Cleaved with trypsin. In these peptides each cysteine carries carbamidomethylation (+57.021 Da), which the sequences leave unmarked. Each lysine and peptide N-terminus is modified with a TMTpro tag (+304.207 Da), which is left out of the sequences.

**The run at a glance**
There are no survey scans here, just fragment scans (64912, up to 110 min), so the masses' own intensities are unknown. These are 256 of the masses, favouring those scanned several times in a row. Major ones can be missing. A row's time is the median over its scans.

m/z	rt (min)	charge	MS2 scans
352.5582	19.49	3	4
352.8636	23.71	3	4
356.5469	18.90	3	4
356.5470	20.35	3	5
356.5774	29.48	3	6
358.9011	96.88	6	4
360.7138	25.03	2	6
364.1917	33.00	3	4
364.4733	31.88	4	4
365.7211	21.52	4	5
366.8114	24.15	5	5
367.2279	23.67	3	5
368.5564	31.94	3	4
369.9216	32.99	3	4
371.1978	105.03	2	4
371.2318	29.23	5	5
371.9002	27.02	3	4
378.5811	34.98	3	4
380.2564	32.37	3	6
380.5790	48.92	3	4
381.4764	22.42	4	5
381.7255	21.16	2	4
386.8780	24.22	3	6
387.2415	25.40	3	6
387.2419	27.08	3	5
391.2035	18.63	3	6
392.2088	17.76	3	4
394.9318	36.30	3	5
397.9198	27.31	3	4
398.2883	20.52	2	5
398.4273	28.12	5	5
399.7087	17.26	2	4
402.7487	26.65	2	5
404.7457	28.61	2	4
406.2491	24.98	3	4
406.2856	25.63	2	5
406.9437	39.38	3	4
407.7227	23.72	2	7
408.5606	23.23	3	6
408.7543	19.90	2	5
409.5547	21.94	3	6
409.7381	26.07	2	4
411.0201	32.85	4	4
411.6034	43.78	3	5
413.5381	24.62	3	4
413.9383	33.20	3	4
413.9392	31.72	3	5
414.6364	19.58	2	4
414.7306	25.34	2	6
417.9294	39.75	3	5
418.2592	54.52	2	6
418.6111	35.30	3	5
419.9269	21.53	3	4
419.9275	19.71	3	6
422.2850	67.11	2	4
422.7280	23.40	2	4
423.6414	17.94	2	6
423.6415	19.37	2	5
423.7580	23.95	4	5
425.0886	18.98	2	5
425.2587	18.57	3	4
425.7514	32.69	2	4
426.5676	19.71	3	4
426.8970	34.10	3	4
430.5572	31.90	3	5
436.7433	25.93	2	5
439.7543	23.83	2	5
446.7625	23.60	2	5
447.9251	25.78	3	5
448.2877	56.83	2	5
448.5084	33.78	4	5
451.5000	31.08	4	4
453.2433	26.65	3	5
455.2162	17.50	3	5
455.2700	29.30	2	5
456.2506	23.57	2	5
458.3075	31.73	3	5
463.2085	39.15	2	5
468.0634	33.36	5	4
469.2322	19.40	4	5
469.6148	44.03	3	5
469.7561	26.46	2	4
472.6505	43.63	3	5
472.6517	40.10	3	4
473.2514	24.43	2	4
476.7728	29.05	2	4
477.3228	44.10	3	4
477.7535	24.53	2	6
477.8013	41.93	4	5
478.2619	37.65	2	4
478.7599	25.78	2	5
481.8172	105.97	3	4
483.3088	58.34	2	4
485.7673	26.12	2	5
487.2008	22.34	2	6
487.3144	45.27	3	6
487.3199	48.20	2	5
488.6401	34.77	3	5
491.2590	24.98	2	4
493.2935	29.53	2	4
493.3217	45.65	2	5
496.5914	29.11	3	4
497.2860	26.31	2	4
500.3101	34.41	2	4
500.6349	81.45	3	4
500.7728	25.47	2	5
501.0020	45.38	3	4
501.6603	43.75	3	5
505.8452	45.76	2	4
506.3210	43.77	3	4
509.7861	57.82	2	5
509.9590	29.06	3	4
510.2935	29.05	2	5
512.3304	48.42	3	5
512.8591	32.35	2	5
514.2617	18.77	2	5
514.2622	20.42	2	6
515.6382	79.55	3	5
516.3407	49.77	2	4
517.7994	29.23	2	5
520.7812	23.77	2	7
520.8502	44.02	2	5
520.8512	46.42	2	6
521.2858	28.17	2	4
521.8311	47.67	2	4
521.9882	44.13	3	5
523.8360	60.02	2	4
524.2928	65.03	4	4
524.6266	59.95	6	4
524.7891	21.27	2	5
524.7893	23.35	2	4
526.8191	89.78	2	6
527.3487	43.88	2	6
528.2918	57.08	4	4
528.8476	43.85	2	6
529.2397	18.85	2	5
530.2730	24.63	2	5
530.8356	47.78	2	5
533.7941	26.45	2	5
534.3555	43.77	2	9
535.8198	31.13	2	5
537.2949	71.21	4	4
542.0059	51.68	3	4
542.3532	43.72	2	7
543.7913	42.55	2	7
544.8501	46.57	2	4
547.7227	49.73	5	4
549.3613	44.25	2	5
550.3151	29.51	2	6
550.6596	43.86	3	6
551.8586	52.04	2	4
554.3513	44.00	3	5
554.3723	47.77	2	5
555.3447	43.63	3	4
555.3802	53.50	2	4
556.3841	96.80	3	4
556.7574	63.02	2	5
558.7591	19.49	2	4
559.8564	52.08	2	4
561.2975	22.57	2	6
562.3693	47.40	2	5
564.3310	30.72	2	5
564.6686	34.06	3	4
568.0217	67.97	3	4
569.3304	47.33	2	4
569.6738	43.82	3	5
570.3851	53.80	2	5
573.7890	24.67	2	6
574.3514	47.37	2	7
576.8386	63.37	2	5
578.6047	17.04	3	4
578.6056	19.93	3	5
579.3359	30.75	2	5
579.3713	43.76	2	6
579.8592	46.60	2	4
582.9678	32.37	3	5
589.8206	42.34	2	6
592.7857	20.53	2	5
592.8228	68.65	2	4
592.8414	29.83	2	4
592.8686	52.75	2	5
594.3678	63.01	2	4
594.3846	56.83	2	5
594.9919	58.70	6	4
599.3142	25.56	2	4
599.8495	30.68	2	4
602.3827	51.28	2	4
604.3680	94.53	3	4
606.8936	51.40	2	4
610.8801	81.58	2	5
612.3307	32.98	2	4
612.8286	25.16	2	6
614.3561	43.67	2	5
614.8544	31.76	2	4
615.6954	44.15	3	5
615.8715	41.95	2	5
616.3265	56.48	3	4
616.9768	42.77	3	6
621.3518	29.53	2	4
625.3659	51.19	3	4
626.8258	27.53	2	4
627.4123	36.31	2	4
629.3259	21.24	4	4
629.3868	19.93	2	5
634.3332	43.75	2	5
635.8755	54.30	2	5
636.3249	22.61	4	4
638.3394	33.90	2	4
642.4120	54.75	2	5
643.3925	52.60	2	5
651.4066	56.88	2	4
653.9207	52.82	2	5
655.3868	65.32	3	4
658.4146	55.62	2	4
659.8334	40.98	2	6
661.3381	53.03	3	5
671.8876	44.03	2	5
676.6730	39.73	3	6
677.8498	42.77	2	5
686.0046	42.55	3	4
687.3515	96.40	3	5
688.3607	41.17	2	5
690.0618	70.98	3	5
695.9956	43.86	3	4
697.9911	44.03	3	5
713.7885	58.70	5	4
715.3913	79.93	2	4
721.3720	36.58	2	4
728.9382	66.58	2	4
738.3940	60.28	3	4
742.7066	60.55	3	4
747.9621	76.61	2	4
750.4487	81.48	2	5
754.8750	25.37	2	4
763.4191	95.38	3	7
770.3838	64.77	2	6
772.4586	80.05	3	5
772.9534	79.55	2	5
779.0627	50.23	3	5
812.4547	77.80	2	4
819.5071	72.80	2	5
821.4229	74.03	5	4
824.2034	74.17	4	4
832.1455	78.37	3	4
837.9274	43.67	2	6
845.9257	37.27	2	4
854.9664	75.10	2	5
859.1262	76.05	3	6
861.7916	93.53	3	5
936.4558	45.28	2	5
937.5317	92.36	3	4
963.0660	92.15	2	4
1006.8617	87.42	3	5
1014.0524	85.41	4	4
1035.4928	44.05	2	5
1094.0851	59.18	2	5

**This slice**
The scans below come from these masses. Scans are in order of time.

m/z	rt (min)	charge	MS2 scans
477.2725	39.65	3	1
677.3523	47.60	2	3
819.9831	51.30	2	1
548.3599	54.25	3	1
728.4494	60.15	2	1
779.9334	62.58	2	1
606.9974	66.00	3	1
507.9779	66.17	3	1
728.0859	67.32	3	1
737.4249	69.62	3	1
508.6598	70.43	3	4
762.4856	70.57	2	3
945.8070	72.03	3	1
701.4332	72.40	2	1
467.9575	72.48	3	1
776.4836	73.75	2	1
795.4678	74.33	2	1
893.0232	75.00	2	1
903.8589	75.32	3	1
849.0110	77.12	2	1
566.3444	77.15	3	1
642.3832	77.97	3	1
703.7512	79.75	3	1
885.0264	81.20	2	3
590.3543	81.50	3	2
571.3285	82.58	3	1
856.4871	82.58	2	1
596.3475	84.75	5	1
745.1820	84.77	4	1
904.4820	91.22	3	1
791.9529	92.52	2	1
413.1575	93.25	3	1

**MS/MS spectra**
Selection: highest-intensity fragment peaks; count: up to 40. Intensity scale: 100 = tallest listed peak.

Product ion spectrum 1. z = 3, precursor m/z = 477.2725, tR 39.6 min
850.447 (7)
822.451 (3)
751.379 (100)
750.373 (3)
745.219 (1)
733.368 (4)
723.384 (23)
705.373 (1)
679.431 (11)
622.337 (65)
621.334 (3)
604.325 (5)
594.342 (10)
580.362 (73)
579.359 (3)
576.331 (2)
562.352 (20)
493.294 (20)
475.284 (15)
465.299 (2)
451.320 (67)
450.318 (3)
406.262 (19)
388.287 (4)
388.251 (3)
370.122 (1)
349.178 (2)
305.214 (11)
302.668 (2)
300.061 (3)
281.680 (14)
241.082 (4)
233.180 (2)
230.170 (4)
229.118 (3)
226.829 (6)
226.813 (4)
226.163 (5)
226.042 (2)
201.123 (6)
Interpreted peaks:
- 201.123: internal EV-CO
- 226.163: y1(2+)
- 229.118: internal EV
- 281.680: y2-H2O(2+)
- 305.214: tag ion
- 406.262: b1
- 451.320: y1
- 465.299: a2
- 475.284: b2-H2O
- 493.294: b2
- 562.352: y2-H2O
- 580.362: y2
- 594.342: a3
- 604.325: b3-H2O
- 622.337: b3
- 679.431: y3
- 723.384: a4
- 733.368: b4-H2O
- 751.379: b4
- 822.451: a5
- 850.447: b5
Matches: {"TSEEVEK": 0.99}

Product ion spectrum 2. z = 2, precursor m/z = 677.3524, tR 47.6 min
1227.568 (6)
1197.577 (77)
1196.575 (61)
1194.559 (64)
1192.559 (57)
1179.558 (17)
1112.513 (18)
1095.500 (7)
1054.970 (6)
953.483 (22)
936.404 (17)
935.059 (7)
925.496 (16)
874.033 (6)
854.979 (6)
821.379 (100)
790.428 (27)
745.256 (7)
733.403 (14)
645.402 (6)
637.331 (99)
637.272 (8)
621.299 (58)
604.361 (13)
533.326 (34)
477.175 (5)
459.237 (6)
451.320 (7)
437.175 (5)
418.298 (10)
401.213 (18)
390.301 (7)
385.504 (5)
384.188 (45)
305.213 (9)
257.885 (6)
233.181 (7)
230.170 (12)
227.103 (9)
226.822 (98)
Interpreted peaks:
- 305.213: tag ion
- 384.188: y3-NH3
- 390.301: a1
- 401.213: y3
- 418.298: b1
- 533.326: b2
- 604.361: b3
- 621.299: y5
- 733.403: b4
- 790.428: b5
- 821.379: y7
- 925.496: a6
- 936.404: y8
- 953.483: b6
Matches: {"LDAEGYPER": 0.99}

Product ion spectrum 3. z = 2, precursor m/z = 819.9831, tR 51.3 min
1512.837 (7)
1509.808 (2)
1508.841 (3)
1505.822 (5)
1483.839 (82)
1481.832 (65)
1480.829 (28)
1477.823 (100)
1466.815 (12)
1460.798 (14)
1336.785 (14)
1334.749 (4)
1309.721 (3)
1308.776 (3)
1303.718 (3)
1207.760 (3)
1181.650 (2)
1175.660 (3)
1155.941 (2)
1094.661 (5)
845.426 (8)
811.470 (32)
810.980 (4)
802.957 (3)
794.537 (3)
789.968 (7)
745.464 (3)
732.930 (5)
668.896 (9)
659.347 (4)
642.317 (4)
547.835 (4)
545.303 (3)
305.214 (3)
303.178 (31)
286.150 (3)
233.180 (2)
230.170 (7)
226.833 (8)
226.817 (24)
Interpreted peaks:
- 286.150: y2-NH3
- 303.178: y2
- 305.214: tag ion
- 545.303: y4
- 547.835: b4(2+)
- 642.317: y5-NH3
- 659.347: y5
- 668.896: b6(2+)
- 732.930: b7(2+)
- 794.537: b2
- 810.980: parent-H2O(2+)
- 811.470: parent-NH3(2+)
- 845.426: y6
- 1094.661: b4
- 1336.785: b6
Matches: {"GKWNLEQR": 0.99}

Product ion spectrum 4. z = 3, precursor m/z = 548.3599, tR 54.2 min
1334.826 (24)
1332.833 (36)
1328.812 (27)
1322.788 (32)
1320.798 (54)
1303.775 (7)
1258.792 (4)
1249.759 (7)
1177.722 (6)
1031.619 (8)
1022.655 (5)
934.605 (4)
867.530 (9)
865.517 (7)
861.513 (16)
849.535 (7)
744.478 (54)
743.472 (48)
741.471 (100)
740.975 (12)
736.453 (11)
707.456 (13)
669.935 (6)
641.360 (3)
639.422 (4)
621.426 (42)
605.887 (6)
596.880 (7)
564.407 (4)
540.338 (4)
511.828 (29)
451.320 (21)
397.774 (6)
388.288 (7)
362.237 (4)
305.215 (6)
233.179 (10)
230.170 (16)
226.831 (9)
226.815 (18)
Interpreted peaks:
- 305.215: tag ion
- 362.237: b1
- 397.774: b2(2+)
- 451.320: y1
- 511.828: b4(2+)
- 540.338: b5(2+)
- 564.407: y2
- 596.880: b6(2+)
- 621.426: y3
- 736.453: y4
- 849.535: y5
- 1022.655: b4
Matches: {"GKIDGLK": 0.99}

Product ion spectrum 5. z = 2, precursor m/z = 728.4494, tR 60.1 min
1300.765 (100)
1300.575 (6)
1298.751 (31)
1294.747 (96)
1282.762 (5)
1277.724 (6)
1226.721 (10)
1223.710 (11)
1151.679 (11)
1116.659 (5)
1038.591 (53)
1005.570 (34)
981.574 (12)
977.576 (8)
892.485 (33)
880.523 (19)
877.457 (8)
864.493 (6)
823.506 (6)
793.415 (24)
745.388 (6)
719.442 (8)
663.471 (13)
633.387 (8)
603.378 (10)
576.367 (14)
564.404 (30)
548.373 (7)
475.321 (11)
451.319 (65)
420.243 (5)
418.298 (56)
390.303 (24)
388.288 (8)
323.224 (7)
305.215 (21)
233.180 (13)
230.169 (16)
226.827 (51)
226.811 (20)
Interpreted peaks:
- 305.215: tag ion
- 390.303: a1
- 418.298: b1
- 451.319: y1
- 475.321: b2
- 548.373: a3
- 564.404: y2
- 576.367: b3
- 633.387: b4
- 663.471: y3
- 719.442: parent-H2O(2+)
- 793.415: b5
- 823.506: y4
- 864.493: a6
- 880.523: y5
- 892.485: b6
- 977.576: a7
- 981.574: y6
- 1005.570: b7
- 1038.591: y7
Matches: {"IGTGCVIK": 0.99}

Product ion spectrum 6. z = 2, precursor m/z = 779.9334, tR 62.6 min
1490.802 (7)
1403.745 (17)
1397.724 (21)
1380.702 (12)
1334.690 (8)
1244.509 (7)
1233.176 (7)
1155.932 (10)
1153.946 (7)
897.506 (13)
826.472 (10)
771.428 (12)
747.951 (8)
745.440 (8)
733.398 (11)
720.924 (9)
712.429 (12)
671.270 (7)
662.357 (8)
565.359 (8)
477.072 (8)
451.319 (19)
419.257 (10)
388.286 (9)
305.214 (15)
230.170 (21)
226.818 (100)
Interpreted peaks:
- 305.214: tag ion
- 419.257: b1
- 451.319: y1
- 565.359: y2
- 662.357: b3
- 712.429: y3
- 733.398: b4
- 826.472: y4
- 897.506: y5
Matches: {"NGWANFNK": 0.99}

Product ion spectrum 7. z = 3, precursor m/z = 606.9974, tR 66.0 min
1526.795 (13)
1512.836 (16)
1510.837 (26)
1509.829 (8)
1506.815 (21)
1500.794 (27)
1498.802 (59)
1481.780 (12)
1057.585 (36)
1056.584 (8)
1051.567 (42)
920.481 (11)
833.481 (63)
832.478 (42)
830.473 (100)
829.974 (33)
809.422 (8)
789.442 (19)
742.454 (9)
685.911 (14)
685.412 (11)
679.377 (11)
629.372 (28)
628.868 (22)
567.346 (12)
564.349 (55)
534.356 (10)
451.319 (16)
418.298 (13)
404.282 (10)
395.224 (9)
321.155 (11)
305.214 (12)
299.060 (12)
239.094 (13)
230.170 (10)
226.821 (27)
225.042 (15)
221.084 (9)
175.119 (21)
Interpreted peaks:
- 305.214: tag ion
- 418.298: b1
- 451.319: y1
- 564.349: y2-H2O
- 789.442: b4
- 920.481: b5
Matches: {"LNQEMM[+15.9949]AVMK": 0.65, "LNQEMMAVM[+15.9949]K": 0.20}
Positional isomers that this scan does not fully resolve.

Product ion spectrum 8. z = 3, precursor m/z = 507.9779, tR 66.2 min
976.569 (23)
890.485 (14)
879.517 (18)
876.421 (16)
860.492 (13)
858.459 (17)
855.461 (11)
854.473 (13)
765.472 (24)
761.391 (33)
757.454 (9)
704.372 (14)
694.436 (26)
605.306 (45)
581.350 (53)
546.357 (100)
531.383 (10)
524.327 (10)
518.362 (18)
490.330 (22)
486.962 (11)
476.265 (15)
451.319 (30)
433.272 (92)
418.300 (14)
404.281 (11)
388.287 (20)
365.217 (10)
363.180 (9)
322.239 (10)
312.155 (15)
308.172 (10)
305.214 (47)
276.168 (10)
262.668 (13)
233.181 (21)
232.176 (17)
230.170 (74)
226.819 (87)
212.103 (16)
Interpreted peaks:
- 262.668: y4(2+)
- 305.214: tag ion
- 308.172: internal LGH
- 433.272: b1
- 518.362: a2
- 524.327: y4
- 546.357: b2
- 581.350: y5
- 694.436: y6
- 757.454: b4
- 765.472: y7
- 879.517: y8
- 976.569: y9
Matches: {"QLPNALGHLVR": 0.99}

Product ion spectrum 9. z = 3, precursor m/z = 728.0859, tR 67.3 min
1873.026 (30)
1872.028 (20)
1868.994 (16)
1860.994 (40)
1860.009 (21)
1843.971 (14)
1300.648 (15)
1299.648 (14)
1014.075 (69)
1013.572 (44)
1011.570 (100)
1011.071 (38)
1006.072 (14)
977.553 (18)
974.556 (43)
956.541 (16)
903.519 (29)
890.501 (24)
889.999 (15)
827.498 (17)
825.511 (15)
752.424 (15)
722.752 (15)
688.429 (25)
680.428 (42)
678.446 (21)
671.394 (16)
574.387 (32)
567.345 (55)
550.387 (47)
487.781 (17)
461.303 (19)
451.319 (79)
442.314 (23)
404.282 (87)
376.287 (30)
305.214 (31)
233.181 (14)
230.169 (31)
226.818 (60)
Interpreted peaks:
- 305.214: tag ion
- 376.287: a1
- 404.282: b1
- 451.319: y1
- 461.303: b2
- 550.387: y2
- 574.387: b3
- 678.446: y3
- 688.429: b4
- 825.511: y4
- 903.519: b6
- 956.541: b7-H2O
- 974.556: b7
Matches: {"VGINTNAPATNFQVK": 0.99}

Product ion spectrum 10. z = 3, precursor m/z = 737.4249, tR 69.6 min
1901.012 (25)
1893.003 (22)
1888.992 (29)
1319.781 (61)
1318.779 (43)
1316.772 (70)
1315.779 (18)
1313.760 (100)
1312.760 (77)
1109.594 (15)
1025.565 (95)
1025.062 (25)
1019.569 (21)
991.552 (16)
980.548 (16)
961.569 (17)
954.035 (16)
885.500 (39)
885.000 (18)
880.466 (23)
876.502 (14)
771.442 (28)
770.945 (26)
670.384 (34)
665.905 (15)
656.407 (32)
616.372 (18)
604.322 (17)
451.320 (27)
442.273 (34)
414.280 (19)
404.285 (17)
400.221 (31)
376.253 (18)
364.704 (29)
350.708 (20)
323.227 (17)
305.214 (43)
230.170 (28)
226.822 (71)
Interpreted peaks:
- 305.214: tag ion
- 414.280: a1
- 442.273: b1
- 604.322: y5
- 616.372: b5(2+)
- 665.905: b6(2+)
- 670.384: b3
- 770.945: y10(2+)
- 771.442: y10(2+) iso1
- 880.466: y7
- 885.000: y12(2+)
- 1313.760: b6-NH3
Matches: {"HLDKEVYLSGWVR": 0.90}

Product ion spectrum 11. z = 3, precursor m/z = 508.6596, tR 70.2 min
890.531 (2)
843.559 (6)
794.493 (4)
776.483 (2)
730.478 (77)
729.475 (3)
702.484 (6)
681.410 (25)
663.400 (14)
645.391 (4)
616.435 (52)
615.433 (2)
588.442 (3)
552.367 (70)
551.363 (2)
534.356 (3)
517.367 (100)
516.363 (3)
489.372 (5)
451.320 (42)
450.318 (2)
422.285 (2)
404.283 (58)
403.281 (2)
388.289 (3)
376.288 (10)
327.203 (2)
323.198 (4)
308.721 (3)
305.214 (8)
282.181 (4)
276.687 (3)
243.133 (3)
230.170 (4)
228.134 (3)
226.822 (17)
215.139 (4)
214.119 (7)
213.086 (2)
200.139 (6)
Interpreted peaks:
- 200.139: internal NL-CO
- 214.119: internal VN
- 215.139: internal LE-CO
- 228.134: internal NL
- 243.133: internal LE
- 276.687: y2(2+)
- 305.214: tag ion
- 327.203: internal IVN
- 376.288: a1
- 404.283: b1
- 451.320: y1
- 489.372: a2
- 517.367: b2
- 534.356: y2-H2O
- 552.367: y2
- 588.442: a3
- 616.435: b3
- 663.400: y3-H2O
- 681.410: y3
- 702.484: a4
- 730.478: b4
- 776.483: y4-H2O
- 794.493: y4
- 843.559: b5
- 890.531: y5-H2O
Matches: {"VIVNLETK": 0.99}

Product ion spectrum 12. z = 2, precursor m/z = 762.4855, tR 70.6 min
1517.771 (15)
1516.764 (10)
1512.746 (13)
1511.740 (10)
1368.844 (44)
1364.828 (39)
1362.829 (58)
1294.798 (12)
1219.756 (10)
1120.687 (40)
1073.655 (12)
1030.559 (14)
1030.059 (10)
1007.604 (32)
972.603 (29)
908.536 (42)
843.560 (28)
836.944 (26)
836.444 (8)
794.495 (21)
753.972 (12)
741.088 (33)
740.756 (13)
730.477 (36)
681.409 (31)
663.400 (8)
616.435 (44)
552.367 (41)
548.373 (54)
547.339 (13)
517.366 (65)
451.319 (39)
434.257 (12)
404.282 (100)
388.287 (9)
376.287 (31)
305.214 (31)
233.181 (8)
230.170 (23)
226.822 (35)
The same neutral mass as scan 11, in a different charge state and at about the same time. Recurring here: that scan's b2, b3, b4, b5, y1, y2, y3 and y4.
Interpreted peaks:
- 305.214: tag ion
- 376.287: a1
- 404.282: b1
- 451.319: y1
- 517.366: b2
- 552.367: y2
- 616.435: b3
- 663.400: y3-H2O
- 681.409: y3
- 730.477: b4
- 753.972: parent-NH3(2+)
- 794.495: y4
- 843.560: b5
- 908.536: y5
- 972.603: b6
- 1007.604: y6
- 1073.655: b7
- 1120.687: y7
Matches: {"VIVNLETK": 0.99}

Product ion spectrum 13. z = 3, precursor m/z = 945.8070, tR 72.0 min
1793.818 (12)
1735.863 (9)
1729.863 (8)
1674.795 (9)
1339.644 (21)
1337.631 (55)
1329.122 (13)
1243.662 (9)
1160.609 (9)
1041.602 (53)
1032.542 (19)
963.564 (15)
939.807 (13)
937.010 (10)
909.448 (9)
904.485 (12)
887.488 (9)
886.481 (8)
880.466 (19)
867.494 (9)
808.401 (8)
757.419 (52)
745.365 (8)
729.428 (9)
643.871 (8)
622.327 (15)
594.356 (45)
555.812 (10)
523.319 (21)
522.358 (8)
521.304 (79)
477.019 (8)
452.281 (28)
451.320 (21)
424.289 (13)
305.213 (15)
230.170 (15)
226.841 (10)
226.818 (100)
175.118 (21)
Interpreted peaks:
- 175.118: y1
- 305.213: tag ion
- 424.289: a1
- 452.281: b1
- 521.304: y6(2+)
- 523.319: b2
- 594.356: b3
- 622.327: y8(2+)
- 729.428: a4
- 757.419: b4
- 886.481: b5-H2O
- 887.488: b5-H2O iso1
- 904.485: b5
- 939.807: parent-NH3(3+)
- 1032.542: b6
- 1041.602: y6
- 1160.609: b7
- 1243.662: y8
- 1674.795: y12
- 1793.818: b13
Matches: {"FAAYFQQGNMESN[+0.9840]GKYVDR with an M+1 precursor": 0.90}

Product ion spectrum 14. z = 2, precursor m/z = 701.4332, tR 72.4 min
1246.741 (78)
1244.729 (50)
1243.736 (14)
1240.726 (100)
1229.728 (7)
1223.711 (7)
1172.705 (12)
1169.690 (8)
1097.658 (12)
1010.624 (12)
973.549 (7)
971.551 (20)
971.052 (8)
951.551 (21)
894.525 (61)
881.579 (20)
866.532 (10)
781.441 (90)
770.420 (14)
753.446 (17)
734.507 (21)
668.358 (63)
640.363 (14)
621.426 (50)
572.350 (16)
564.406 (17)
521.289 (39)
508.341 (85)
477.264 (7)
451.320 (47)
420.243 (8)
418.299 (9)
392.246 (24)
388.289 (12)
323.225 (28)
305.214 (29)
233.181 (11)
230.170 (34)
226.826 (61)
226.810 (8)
Interpreted peaks:
- 305.214: tag ion
- 392.246: b1
- 451.320: y1
- 508.341: y2
- 521.289: b2
- 621.426: y3
- 640.363: a3
- 668.358: b3
- 734.507: y4
- 753.446: a4
- 781.441: b4
- 866.532: a5
- 881.579: y5
- 894.525: b5
- 951.551: b6
- 1010.624: y6
Matches: {"SEFLLGK": 0.99}

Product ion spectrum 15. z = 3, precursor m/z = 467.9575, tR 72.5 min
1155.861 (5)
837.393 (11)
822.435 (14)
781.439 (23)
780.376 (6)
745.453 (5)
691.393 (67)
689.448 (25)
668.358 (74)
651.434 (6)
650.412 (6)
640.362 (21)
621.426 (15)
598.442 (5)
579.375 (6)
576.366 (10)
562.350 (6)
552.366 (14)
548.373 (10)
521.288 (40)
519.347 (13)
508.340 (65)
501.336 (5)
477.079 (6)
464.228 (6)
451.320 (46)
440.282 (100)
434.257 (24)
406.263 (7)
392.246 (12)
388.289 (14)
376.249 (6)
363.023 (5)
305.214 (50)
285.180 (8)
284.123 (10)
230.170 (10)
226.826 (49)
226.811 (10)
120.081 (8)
Same neutral mass as scan 14, at another charge and at about the same time. Recurring here: scan 14's b1, b2, b3, b4, y1, y2 and y3.
Interpreted peaks:
- 120.081: immonium F
- 305.214: tag ion
- 392.246: b1
- 451.320: y1
- 508.340: y2
- 521.288: b2
- 621.426: y3
- 640.362: a3
- 668.358: b3
- 781.439: b4
Matches: {"SEFLLGK": 0.99}

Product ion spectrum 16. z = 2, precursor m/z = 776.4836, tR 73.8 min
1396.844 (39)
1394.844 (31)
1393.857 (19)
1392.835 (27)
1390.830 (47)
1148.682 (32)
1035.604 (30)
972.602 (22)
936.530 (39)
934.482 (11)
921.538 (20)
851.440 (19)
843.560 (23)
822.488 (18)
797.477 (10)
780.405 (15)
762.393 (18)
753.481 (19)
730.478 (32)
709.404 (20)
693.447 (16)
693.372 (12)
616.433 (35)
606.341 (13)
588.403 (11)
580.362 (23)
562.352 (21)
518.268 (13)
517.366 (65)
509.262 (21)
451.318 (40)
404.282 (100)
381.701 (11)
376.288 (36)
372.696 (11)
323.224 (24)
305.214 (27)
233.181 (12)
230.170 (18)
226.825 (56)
Compared with scan 11, this peptide measures about 28.00 Da heavier. Shared peaks include that scan's b1, b2, b3, b4, b5 and y1. Moved by the same mass: scan 11's y2 to 580.362, y3 to 709.404, y4 to 822.488.
Interpreted peaks:
- 305.214: tag ion
- 376.288: a1
- 404.282: b1
- 451.318: y1
- 517.366: b2
- 562.352: y2-H2O
- 580.362: y2
- 616.433: b3
- 709.404: y3
- 730.478: b4
- 822.488: y4
- 843.560: b5
- 936.530: y5
- 972.602: b6
- 1035.604: y6
- 1148.682: y7
Matches: {"VIVNLET[+27.9949]K": 0.90}

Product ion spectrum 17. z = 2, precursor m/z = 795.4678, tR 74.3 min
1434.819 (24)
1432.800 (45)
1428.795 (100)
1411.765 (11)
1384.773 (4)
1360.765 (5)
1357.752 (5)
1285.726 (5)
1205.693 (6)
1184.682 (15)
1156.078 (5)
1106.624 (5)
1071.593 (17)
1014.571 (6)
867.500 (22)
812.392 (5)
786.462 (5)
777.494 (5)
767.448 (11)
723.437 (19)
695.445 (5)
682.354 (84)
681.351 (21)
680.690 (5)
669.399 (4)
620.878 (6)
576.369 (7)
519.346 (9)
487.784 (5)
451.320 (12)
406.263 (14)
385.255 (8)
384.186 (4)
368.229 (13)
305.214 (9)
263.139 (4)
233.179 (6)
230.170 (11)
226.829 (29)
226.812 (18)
Interpreted peaks:
- 305.214: tag ion
- 368.229: y3-NH3
- 384.186: internal PTAN
- 385.255: y3
- 406.263: b1
- 519.346: b2
- 576.369: b3
- 669.399: y6
- 695.445: a4
- 723.437: b4
- 786.462: parent-H2O(2+)
- 867.500: y8
- 1014.571: y9
- 1071.593: y10
- 1106.624: b8
- 1184.682: y11
- 1205.693: b9
- 1285.726: b10-NH3
Matches: {"TIGFPTANVPLR": 0.99}

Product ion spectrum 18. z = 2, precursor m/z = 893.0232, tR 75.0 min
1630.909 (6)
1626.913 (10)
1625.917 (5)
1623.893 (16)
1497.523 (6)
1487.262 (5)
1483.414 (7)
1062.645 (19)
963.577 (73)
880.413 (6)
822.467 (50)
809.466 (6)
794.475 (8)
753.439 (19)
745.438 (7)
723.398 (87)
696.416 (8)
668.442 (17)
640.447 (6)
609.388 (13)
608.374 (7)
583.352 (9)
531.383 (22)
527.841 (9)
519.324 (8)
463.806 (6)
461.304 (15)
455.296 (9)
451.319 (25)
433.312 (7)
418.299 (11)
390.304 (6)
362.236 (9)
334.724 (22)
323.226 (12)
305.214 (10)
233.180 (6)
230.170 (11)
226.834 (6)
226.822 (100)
Interpreted peaks:
- 305.214: tag ion
- 362.236: b1
- 433.312: a2
- 451.319: y1
- 461.304: b2
- 608.374: b3
- 609.388: y3
- 696.416: y4
- 723.398: b4
- 753.439: y5
- 794.475: a5
- 822.467: b5
- 963.577: y7
- 1062.645: y8
Matches: {"GVFDVPIGSGTK": 0.99}

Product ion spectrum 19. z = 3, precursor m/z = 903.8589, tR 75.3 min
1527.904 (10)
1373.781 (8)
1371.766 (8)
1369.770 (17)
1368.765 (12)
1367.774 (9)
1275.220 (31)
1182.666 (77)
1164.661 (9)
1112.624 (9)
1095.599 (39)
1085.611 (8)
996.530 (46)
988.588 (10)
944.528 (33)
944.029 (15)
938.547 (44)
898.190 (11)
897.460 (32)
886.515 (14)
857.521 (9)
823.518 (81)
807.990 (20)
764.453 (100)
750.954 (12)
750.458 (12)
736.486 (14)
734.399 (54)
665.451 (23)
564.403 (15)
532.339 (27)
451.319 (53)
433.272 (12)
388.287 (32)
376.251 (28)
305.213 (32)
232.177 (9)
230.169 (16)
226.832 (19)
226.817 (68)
Interpreted peaks:
- 305.213: tag ion
- 376.251: b1
- 433.272: b2
- 451.319: y1
- 532.339: b3
- 564.403: y2
- 665.451: y3
- 734.399: b5
- 736.486: y4
- 764.453: b9(2+)
- 807.990: y9(2+)
- 823.518: y5
- 857.521: y10(2+)
- 886.515: b11(2+)
- 897.460: b6
- 898.190: parent-NH3(3+)
- 938.547: y6
- 944.029: b12(2+)
- 944.528: b12(2+) iso1
- 988.588: y12(2+)
- 996.530: b7
- 1085.611: y7
- 1095.599: b8
- 1164.661: y8-H2O
- 1182.666: y8
- 1527.904: b9
Matches: {"AGVSDYVVKPFN[+0.9840]SATLK": 0.99}

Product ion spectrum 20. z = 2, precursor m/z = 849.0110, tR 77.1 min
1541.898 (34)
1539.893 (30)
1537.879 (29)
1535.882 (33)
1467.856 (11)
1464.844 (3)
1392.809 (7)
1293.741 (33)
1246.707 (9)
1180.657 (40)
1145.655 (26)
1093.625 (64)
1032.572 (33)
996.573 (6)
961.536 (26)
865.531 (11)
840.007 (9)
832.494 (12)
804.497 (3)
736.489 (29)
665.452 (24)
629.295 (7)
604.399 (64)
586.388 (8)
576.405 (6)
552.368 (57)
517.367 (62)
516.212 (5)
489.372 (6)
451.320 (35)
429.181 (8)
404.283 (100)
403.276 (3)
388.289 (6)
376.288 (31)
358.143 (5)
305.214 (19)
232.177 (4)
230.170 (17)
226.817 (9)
Interpreted peaks:
- 305.214: tag ion
- 358.143: internal PME
- 376.288: a1
- 404.283: b1
- 429.181: internal PMEA
- 451.320: y1
- 489.372: a2
- 517.367: b2
- 552.368: y2
- 576.405: a3
- 586.388: b3-H2O
- 604.399: b3
- 665.452: y3
- 736.489: y4
- 804.497: a5
- 832.494: b5
- 840.007: parent-H2O(2+)
- 865.531: y5
- 961.536: b6
- 996.573: y6
- 1032.572: b7
- 1093.625: y7
- 1145.655: b8
- 1180.657: y8
- 1246.707: b9
- 1293.741: y9
Matches: {"VISPMEAITK": 0.99}

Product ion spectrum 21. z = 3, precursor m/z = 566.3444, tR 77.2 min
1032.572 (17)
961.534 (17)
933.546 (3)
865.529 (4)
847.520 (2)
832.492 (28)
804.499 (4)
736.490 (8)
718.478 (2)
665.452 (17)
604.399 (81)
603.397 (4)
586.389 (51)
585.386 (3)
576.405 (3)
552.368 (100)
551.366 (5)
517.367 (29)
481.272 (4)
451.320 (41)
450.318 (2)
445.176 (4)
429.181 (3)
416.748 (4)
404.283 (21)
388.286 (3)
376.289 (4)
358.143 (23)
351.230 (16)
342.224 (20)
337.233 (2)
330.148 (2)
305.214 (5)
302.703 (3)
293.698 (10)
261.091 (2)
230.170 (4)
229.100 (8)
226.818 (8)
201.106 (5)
The same neutral mass as scan 20, in a different charge state and at about the same time. Shared peaks include scan 20's b5, b6, b7, y1, y2, y3, y4 and y5.
Interpreted peaks:
- 201.106: internal PM-CO
- 229.100: internal PM
- 261.091: internal ME
- 305.214: tag ion
- 358.143: internal PME
- 376.289: a1
- 404.283: b1
- 429.181: internal PMEA
- 445.176: internal SPME
- 451.320: y1
- 517.367: b2
- 552.368: y2
- 576.405: a3
- 586.389: b3-H2O
- 604.399: b3
- 665.452: y3
- 718.478: y4-H2O
- 736.490: y4
- 804.499: a5
- 832.492: b5
- 847.520: y5-H2O
- 865.529: y5
- 933.546: a6
- 961.534: b6
- 1032.572: b7
Matches: {"VISPMEAITK": 0.99}

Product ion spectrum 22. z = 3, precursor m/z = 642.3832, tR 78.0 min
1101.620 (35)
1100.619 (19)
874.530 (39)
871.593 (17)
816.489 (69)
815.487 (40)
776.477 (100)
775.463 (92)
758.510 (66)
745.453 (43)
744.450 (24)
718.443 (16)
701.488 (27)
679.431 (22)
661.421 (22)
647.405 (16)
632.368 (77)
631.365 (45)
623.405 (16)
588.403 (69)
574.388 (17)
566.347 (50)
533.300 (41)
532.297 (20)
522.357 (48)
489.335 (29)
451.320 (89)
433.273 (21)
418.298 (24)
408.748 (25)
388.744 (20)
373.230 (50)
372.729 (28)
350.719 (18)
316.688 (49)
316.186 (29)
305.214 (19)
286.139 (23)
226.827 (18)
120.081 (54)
Interpreted peaks:
- 120.081: immonium F
- 305.214: tag ion
- 388.744: y4(2+)
- 433.273: b1
- 451.320: y1
- 566.347: y2
- 631.365: y9-NH3(2+)
- 647.405: b3
- 661.421: y3-H2O
- 679.431: y3
- 718.443: b4
- 775.463: b5
- 776.477: y4
- 874.530: b6
Matches: {"QLTAGVFQPLDK": 0.99}

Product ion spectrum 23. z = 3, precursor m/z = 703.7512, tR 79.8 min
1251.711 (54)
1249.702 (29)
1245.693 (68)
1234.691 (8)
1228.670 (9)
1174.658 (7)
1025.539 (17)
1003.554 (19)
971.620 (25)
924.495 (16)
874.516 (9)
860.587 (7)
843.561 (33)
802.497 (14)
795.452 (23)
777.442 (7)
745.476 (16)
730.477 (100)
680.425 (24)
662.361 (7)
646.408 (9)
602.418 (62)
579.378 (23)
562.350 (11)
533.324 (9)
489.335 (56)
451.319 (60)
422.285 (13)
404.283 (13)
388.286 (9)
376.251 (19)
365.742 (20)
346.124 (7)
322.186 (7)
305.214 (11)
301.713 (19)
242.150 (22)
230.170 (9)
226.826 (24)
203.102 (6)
Interpreted peaks:
- 242.150: internal LQ
- 305.214: tag ion
- 346.124: internal TED
- 376.251: b1
- 451.319: y1
- 489.335: b2
- 562.350: y2-NH3
- 579.378: y2
- 602.418: b3
- 680.425: y3
- 730.477: b4
- 777.442: y4-H2O
- 795.452: y4
- 843.561: b5
- 924.495: y5
- 971.620: b6
- 1025.539: y6
Matches: {"ALLQLQITEDTQK": 0.99}

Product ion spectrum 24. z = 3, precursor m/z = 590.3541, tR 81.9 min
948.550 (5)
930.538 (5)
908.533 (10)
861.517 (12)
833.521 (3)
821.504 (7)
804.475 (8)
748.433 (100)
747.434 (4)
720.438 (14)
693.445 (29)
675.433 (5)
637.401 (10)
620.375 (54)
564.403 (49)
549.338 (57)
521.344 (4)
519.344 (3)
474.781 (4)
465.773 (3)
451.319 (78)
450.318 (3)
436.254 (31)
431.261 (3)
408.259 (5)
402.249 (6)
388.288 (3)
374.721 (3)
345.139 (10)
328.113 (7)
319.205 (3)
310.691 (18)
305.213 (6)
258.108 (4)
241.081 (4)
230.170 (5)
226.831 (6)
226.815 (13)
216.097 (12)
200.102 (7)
Interpreted peaks:
- 200.102: internal AQ
- 216.097: internal SQ
- 258.108: internal QE
- 305.213: tag ion
- 345.139: internal SQE
- 402.249: y4-H2O(2+)
- 408.259: a1
- 436.254: b1
- 451.319: y1
- 521.344: a2
- 549.338: b2
- 564.403: y2
- 620.375: b3
- 675.433: y3-H2O
- 693.445: y3
- 720.438: a4
- 748.433: b4
- 804.475: y4-NH3
- 821.504: y4
- 833.521: a5
- 861.517: b5
- 908.533: y5
- 930.538: b6-H2O
- 948.550: b6
Matches: {"MIAQISQELK": 0.99}

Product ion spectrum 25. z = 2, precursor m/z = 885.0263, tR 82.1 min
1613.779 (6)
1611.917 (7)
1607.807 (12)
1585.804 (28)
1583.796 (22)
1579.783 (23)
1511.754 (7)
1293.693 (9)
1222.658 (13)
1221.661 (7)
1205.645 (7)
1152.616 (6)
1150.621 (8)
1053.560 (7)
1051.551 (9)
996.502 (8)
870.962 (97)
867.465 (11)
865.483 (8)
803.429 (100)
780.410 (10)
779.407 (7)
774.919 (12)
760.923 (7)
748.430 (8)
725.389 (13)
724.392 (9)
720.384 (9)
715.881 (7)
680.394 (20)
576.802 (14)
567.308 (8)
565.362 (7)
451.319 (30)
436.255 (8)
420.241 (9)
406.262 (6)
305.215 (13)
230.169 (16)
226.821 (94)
The same neutral mass as scan 24, at another charge and at about the same time. Shared peaks include scan 24's b1, b4 and y1.
Interpreted peaks:
- 305.215: tag ion
- 436.255: b1
- 451.319: y1
- 748.430: b4
- 1205.645: b8
Matches: {"MIAQISQELK": 0.90}
Probable co-eluting peptide: DFLWGGAVAAHQVEGGWNK/3 at m/z 884.14, with y2 565.362, b2 567.308, b3 680.394, y5 865.483, b7 1051.551, b8 1150.621, b9 1221.661

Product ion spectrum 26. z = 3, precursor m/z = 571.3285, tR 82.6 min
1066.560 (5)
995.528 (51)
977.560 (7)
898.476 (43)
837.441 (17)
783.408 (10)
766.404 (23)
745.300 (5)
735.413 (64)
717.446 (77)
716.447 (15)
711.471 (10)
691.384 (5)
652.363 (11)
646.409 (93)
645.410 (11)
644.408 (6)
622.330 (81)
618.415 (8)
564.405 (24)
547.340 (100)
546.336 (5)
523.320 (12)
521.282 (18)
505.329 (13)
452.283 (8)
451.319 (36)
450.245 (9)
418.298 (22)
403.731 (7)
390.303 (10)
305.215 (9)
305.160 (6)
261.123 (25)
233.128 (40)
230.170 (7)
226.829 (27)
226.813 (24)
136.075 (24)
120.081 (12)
Interpreted peaks:
- 120.081: immonium F
- 136.075: immonium Y
- 233.128: internal PY-CO
- 261.123: internal PY
- 305.160: y2-NH3
- 305.215: tag ion
- 390.303: a1
- 418.298: b1
- 450.245: y3
- 521.282: y4
- 547.340: b2
- 618.415: a3
- 622.330: y5
- 646.409: b3
- 717.446: b4
- 735.413: y6
- 898.476: y7
- 977.560: b6
- 995.528: y8
- 1066.560: y9
Matches: {"IEVAPYITAQFR": 0.99}

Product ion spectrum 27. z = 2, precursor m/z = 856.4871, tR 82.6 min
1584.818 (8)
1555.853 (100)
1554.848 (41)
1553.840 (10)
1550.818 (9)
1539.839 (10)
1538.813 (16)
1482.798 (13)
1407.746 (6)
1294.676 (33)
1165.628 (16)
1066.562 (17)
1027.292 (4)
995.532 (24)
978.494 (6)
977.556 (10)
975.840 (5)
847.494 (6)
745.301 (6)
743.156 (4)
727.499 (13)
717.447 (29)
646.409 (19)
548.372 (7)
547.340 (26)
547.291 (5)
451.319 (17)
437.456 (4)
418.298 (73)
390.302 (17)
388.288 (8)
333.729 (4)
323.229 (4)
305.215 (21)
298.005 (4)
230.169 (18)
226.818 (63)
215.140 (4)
The same neutral mass as scan 26, in a different charge state and at about the same time. Shared peaks include that scan's b1, b2, b3, b4, b6, y8 and y9.
Interpreted peaks:
- 215.140: internal IT
- 305.215: tag ion
- 390.302: a1
- 418.298: b1
- 547.340: b2
- 646.409: b3
- 717.447: b4
- 977.556: b6
- 978.494: y8-NH3
- 995.532: y8
- 1066.562: y9
- 1165.628: y10
- 1294.676: y11
Matches: {"IEVAPYITAQFR": 0.90}

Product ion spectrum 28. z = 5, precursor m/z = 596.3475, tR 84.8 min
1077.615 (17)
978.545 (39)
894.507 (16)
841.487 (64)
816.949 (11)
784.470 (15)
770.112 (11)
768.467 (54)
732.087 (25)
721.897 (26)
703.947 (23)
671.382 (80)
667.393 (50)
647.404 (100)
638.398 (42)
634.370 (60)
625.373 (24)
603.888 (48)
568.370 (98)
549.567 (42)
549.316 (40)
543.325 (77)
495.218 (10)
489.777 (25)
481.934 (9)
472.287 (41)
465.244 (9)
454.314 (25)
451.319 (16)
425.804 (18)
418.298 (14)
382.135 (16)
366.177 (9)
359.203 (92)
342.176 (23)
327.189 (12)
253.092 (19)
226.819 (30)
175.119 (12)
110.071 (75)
Interpreted peaks:
- 110.071: immonium H
- 175.119: y1
- 253.092: internal HD
- 327.189: y6-H2O(2+)
- 342.176: y3-NH3
- 359.203: y3
- 366.177: internal HDI
- 382.135: internal EHD
- 418.298: b1
- 425.804: b2(2+)
- 454.314: b3(2+)
- 465.244: internal HDIV
- 472.287: y4
- 489.777: y9(2+)
- 495.218: internal IEHD
- 543.325: y5
- 568.370: b5(2+)
- 603.888: b6(2+)
- 634.370: b12(3+)
- 638.398: b7-H2O(2+)
- 647.404: b7(2+)
- 667.393: b13(3+)
- 671.382: y6
- 703.947: b8(2+)
- 721.897: y13(2+)
- 732.087: b15(3+)
- 768.467: b9(2+)
- 784.470: y7
- 841.487: y8
- 894.507: b11(2+)
- 978.545: y9
- 1077.615: y10
Matches: {"LKGLDASIEHDIVHGLQALPSR": 0.99}

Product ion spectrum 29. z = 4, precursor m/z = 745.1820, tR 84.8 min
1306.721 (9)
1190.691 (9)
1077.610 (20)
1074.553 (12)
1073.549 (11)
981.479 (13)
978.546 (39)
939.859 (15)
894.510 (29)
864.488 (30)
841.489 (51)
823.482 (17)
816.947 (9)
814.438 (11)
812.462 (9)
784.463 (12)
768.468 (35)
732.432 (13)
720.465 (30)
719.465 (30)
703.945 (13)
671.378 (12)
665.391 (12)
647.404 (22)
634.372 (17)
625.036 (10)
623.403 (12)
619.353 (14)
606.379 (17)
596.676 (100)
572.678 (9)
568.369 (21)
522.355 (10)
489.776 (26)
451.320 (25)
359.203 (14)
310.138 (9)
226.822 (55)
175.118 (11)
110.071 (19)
The same neutral mass as scan 28, at another charge and at about the same time. Shared peaks include scan 28's y1, y3, y6, y7, y8, y9, y9(2+) and y10.
Interpreted peaks:
- 110.071: immonium H
- 175.118: y1
- 359.203: y3
- 489.776: y9(2+)
- 568.369: b5(2+)
- 596.676: b11(3+)
- 634.372: b12(3+)
- 647.404: b7(2+)
- 671.378: y6
- 703.945: b8(2+)
- 768.468: b9(2+)
- 784.463: y7
- 812.462: b17(3+)
- 823.482: y8-H2O
- 841.489: y8
- 894.510: b11(2+)
- 978.546: y9
- 1077.610: y10
- 1190.691: y11
Matches: {"LKGLDASIEHDIVHGLQALPSR": 0.99}

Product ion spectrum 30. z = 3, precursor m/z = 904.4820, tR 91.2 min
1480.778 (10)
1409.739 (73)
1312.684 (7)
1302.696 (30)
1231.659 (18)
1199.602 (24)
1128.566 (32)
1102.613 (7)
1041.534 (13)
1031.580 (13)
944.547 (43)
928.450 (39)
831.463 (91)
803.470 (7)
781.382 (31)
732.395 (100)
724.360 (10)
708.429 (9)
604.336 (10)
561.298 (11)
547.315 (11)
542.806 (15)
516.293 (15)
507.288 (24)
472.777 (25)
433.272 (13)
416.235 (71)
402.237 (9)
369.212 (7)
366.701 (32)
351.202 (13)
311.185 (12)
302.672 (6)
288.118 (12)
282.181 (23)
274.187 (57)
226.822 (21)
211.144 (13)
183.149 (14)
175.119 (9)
Interpreted peaks:
- 175.119: y1
- 183.149: internal PL-CO
- 211.144: internal PL
- 274.187: y2
- 282.181: internal APL
- 288.118: internal SAE
- 369.212: internal PLAS
- 433.272: b1
- 547.315: b3
- 561.298: y5
- 604.336: b4
- 724.360: y6
- 732.395: b5
- 781.382: y7
- 803.470: a6
- 831.463: b6
- 928.450: y8
- 944.547: b7
- 1031.580: b8
- 1041.534: y9
- 1102.613: b9
- 1128.566: y10
- 1199.602: y11
- 1231.659: b10
- 1302.696: b11
- 1312.684: y12
- 1409.739: y13
- 1480.778: y14
Matches: {"QGGGQVISAEAPLASLFGYATDVR": 0.99}

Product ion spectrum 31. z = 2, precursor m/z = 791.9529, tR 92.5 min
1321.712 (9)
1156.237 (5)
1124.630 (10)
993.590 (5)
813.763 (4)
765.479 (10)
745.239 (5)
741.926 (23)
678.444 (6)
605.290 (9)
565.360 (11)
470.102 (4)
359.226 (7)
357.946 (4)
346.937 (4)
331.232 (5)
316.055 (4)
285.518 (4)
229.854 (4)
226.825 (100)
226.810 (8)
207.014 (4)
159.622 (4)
Interpreted peaks: none made
Matches: no reliable match

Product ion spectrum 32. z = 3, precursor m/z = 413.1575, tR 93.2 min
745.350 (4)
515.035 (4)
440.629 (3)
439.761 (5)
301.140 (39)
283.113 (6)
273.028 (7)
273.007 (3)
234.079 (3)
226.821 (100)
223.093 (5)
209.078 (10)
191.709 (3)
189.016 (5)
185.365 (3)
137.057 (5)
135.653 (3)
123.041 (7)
Interpreted peaks: none made
Matches: unknown

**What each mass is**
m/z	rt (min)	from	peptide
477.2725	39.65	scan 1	TSEEVEK
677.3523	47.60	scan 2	LDAEGYPER
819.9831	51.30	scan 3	GKWNLEQR
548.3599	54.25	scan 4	GKIDGLK
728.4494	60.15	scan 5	IGTGCVIK
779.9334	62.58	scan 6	NGWANFNK
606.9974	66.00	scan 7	LNQEMM[+15.9949]AVMK (site uncertain)
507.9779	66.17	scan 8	QLPNALGHLVR
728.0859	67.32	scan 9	VGINTNAPATNFQVK
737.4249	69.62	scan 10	HLDKEVYLSGWVR
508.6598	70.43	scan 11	VIVNLETK
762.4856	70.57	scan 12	VIVNLETK
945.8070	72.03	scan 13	FAAYFQQGNMESN[+0.9840]GKYVDR with an M+1 precursor
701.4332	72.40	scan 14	SEFLLGK
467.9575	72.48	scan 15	SEFLLGK
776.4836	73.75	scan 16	VIVNLET[+27.9949]K
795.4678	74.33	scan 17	TIGFPTANVPLR
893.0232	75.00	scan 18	GVFDVPIGSGTK
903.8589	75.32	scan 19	AGVSDYVVKPFN[+0.9840]SATLK
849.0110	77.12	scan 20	VISPMEAITK
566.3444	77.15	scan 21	VISPMEAITK
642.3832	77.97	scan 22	QLTAGVFQPLDK
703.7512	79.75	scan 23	ALLQLQITEDTQK
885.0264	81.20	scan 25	MIAQISQELK
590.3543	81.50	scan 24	MIAQISQELK
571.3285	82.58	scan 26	IEVAPYITAQFR
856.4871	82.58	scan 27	IEVAPYITAQFR
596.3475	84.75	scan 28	LKGLDASIEHDIVHGLQALPSR
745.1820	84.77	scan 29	LKGLDASIEHDIVHGLQALPSR
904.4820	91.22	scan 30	QGGGQVISAEAPLASLFGYATDVR
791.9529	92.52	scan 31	no label
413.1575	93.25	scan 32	no label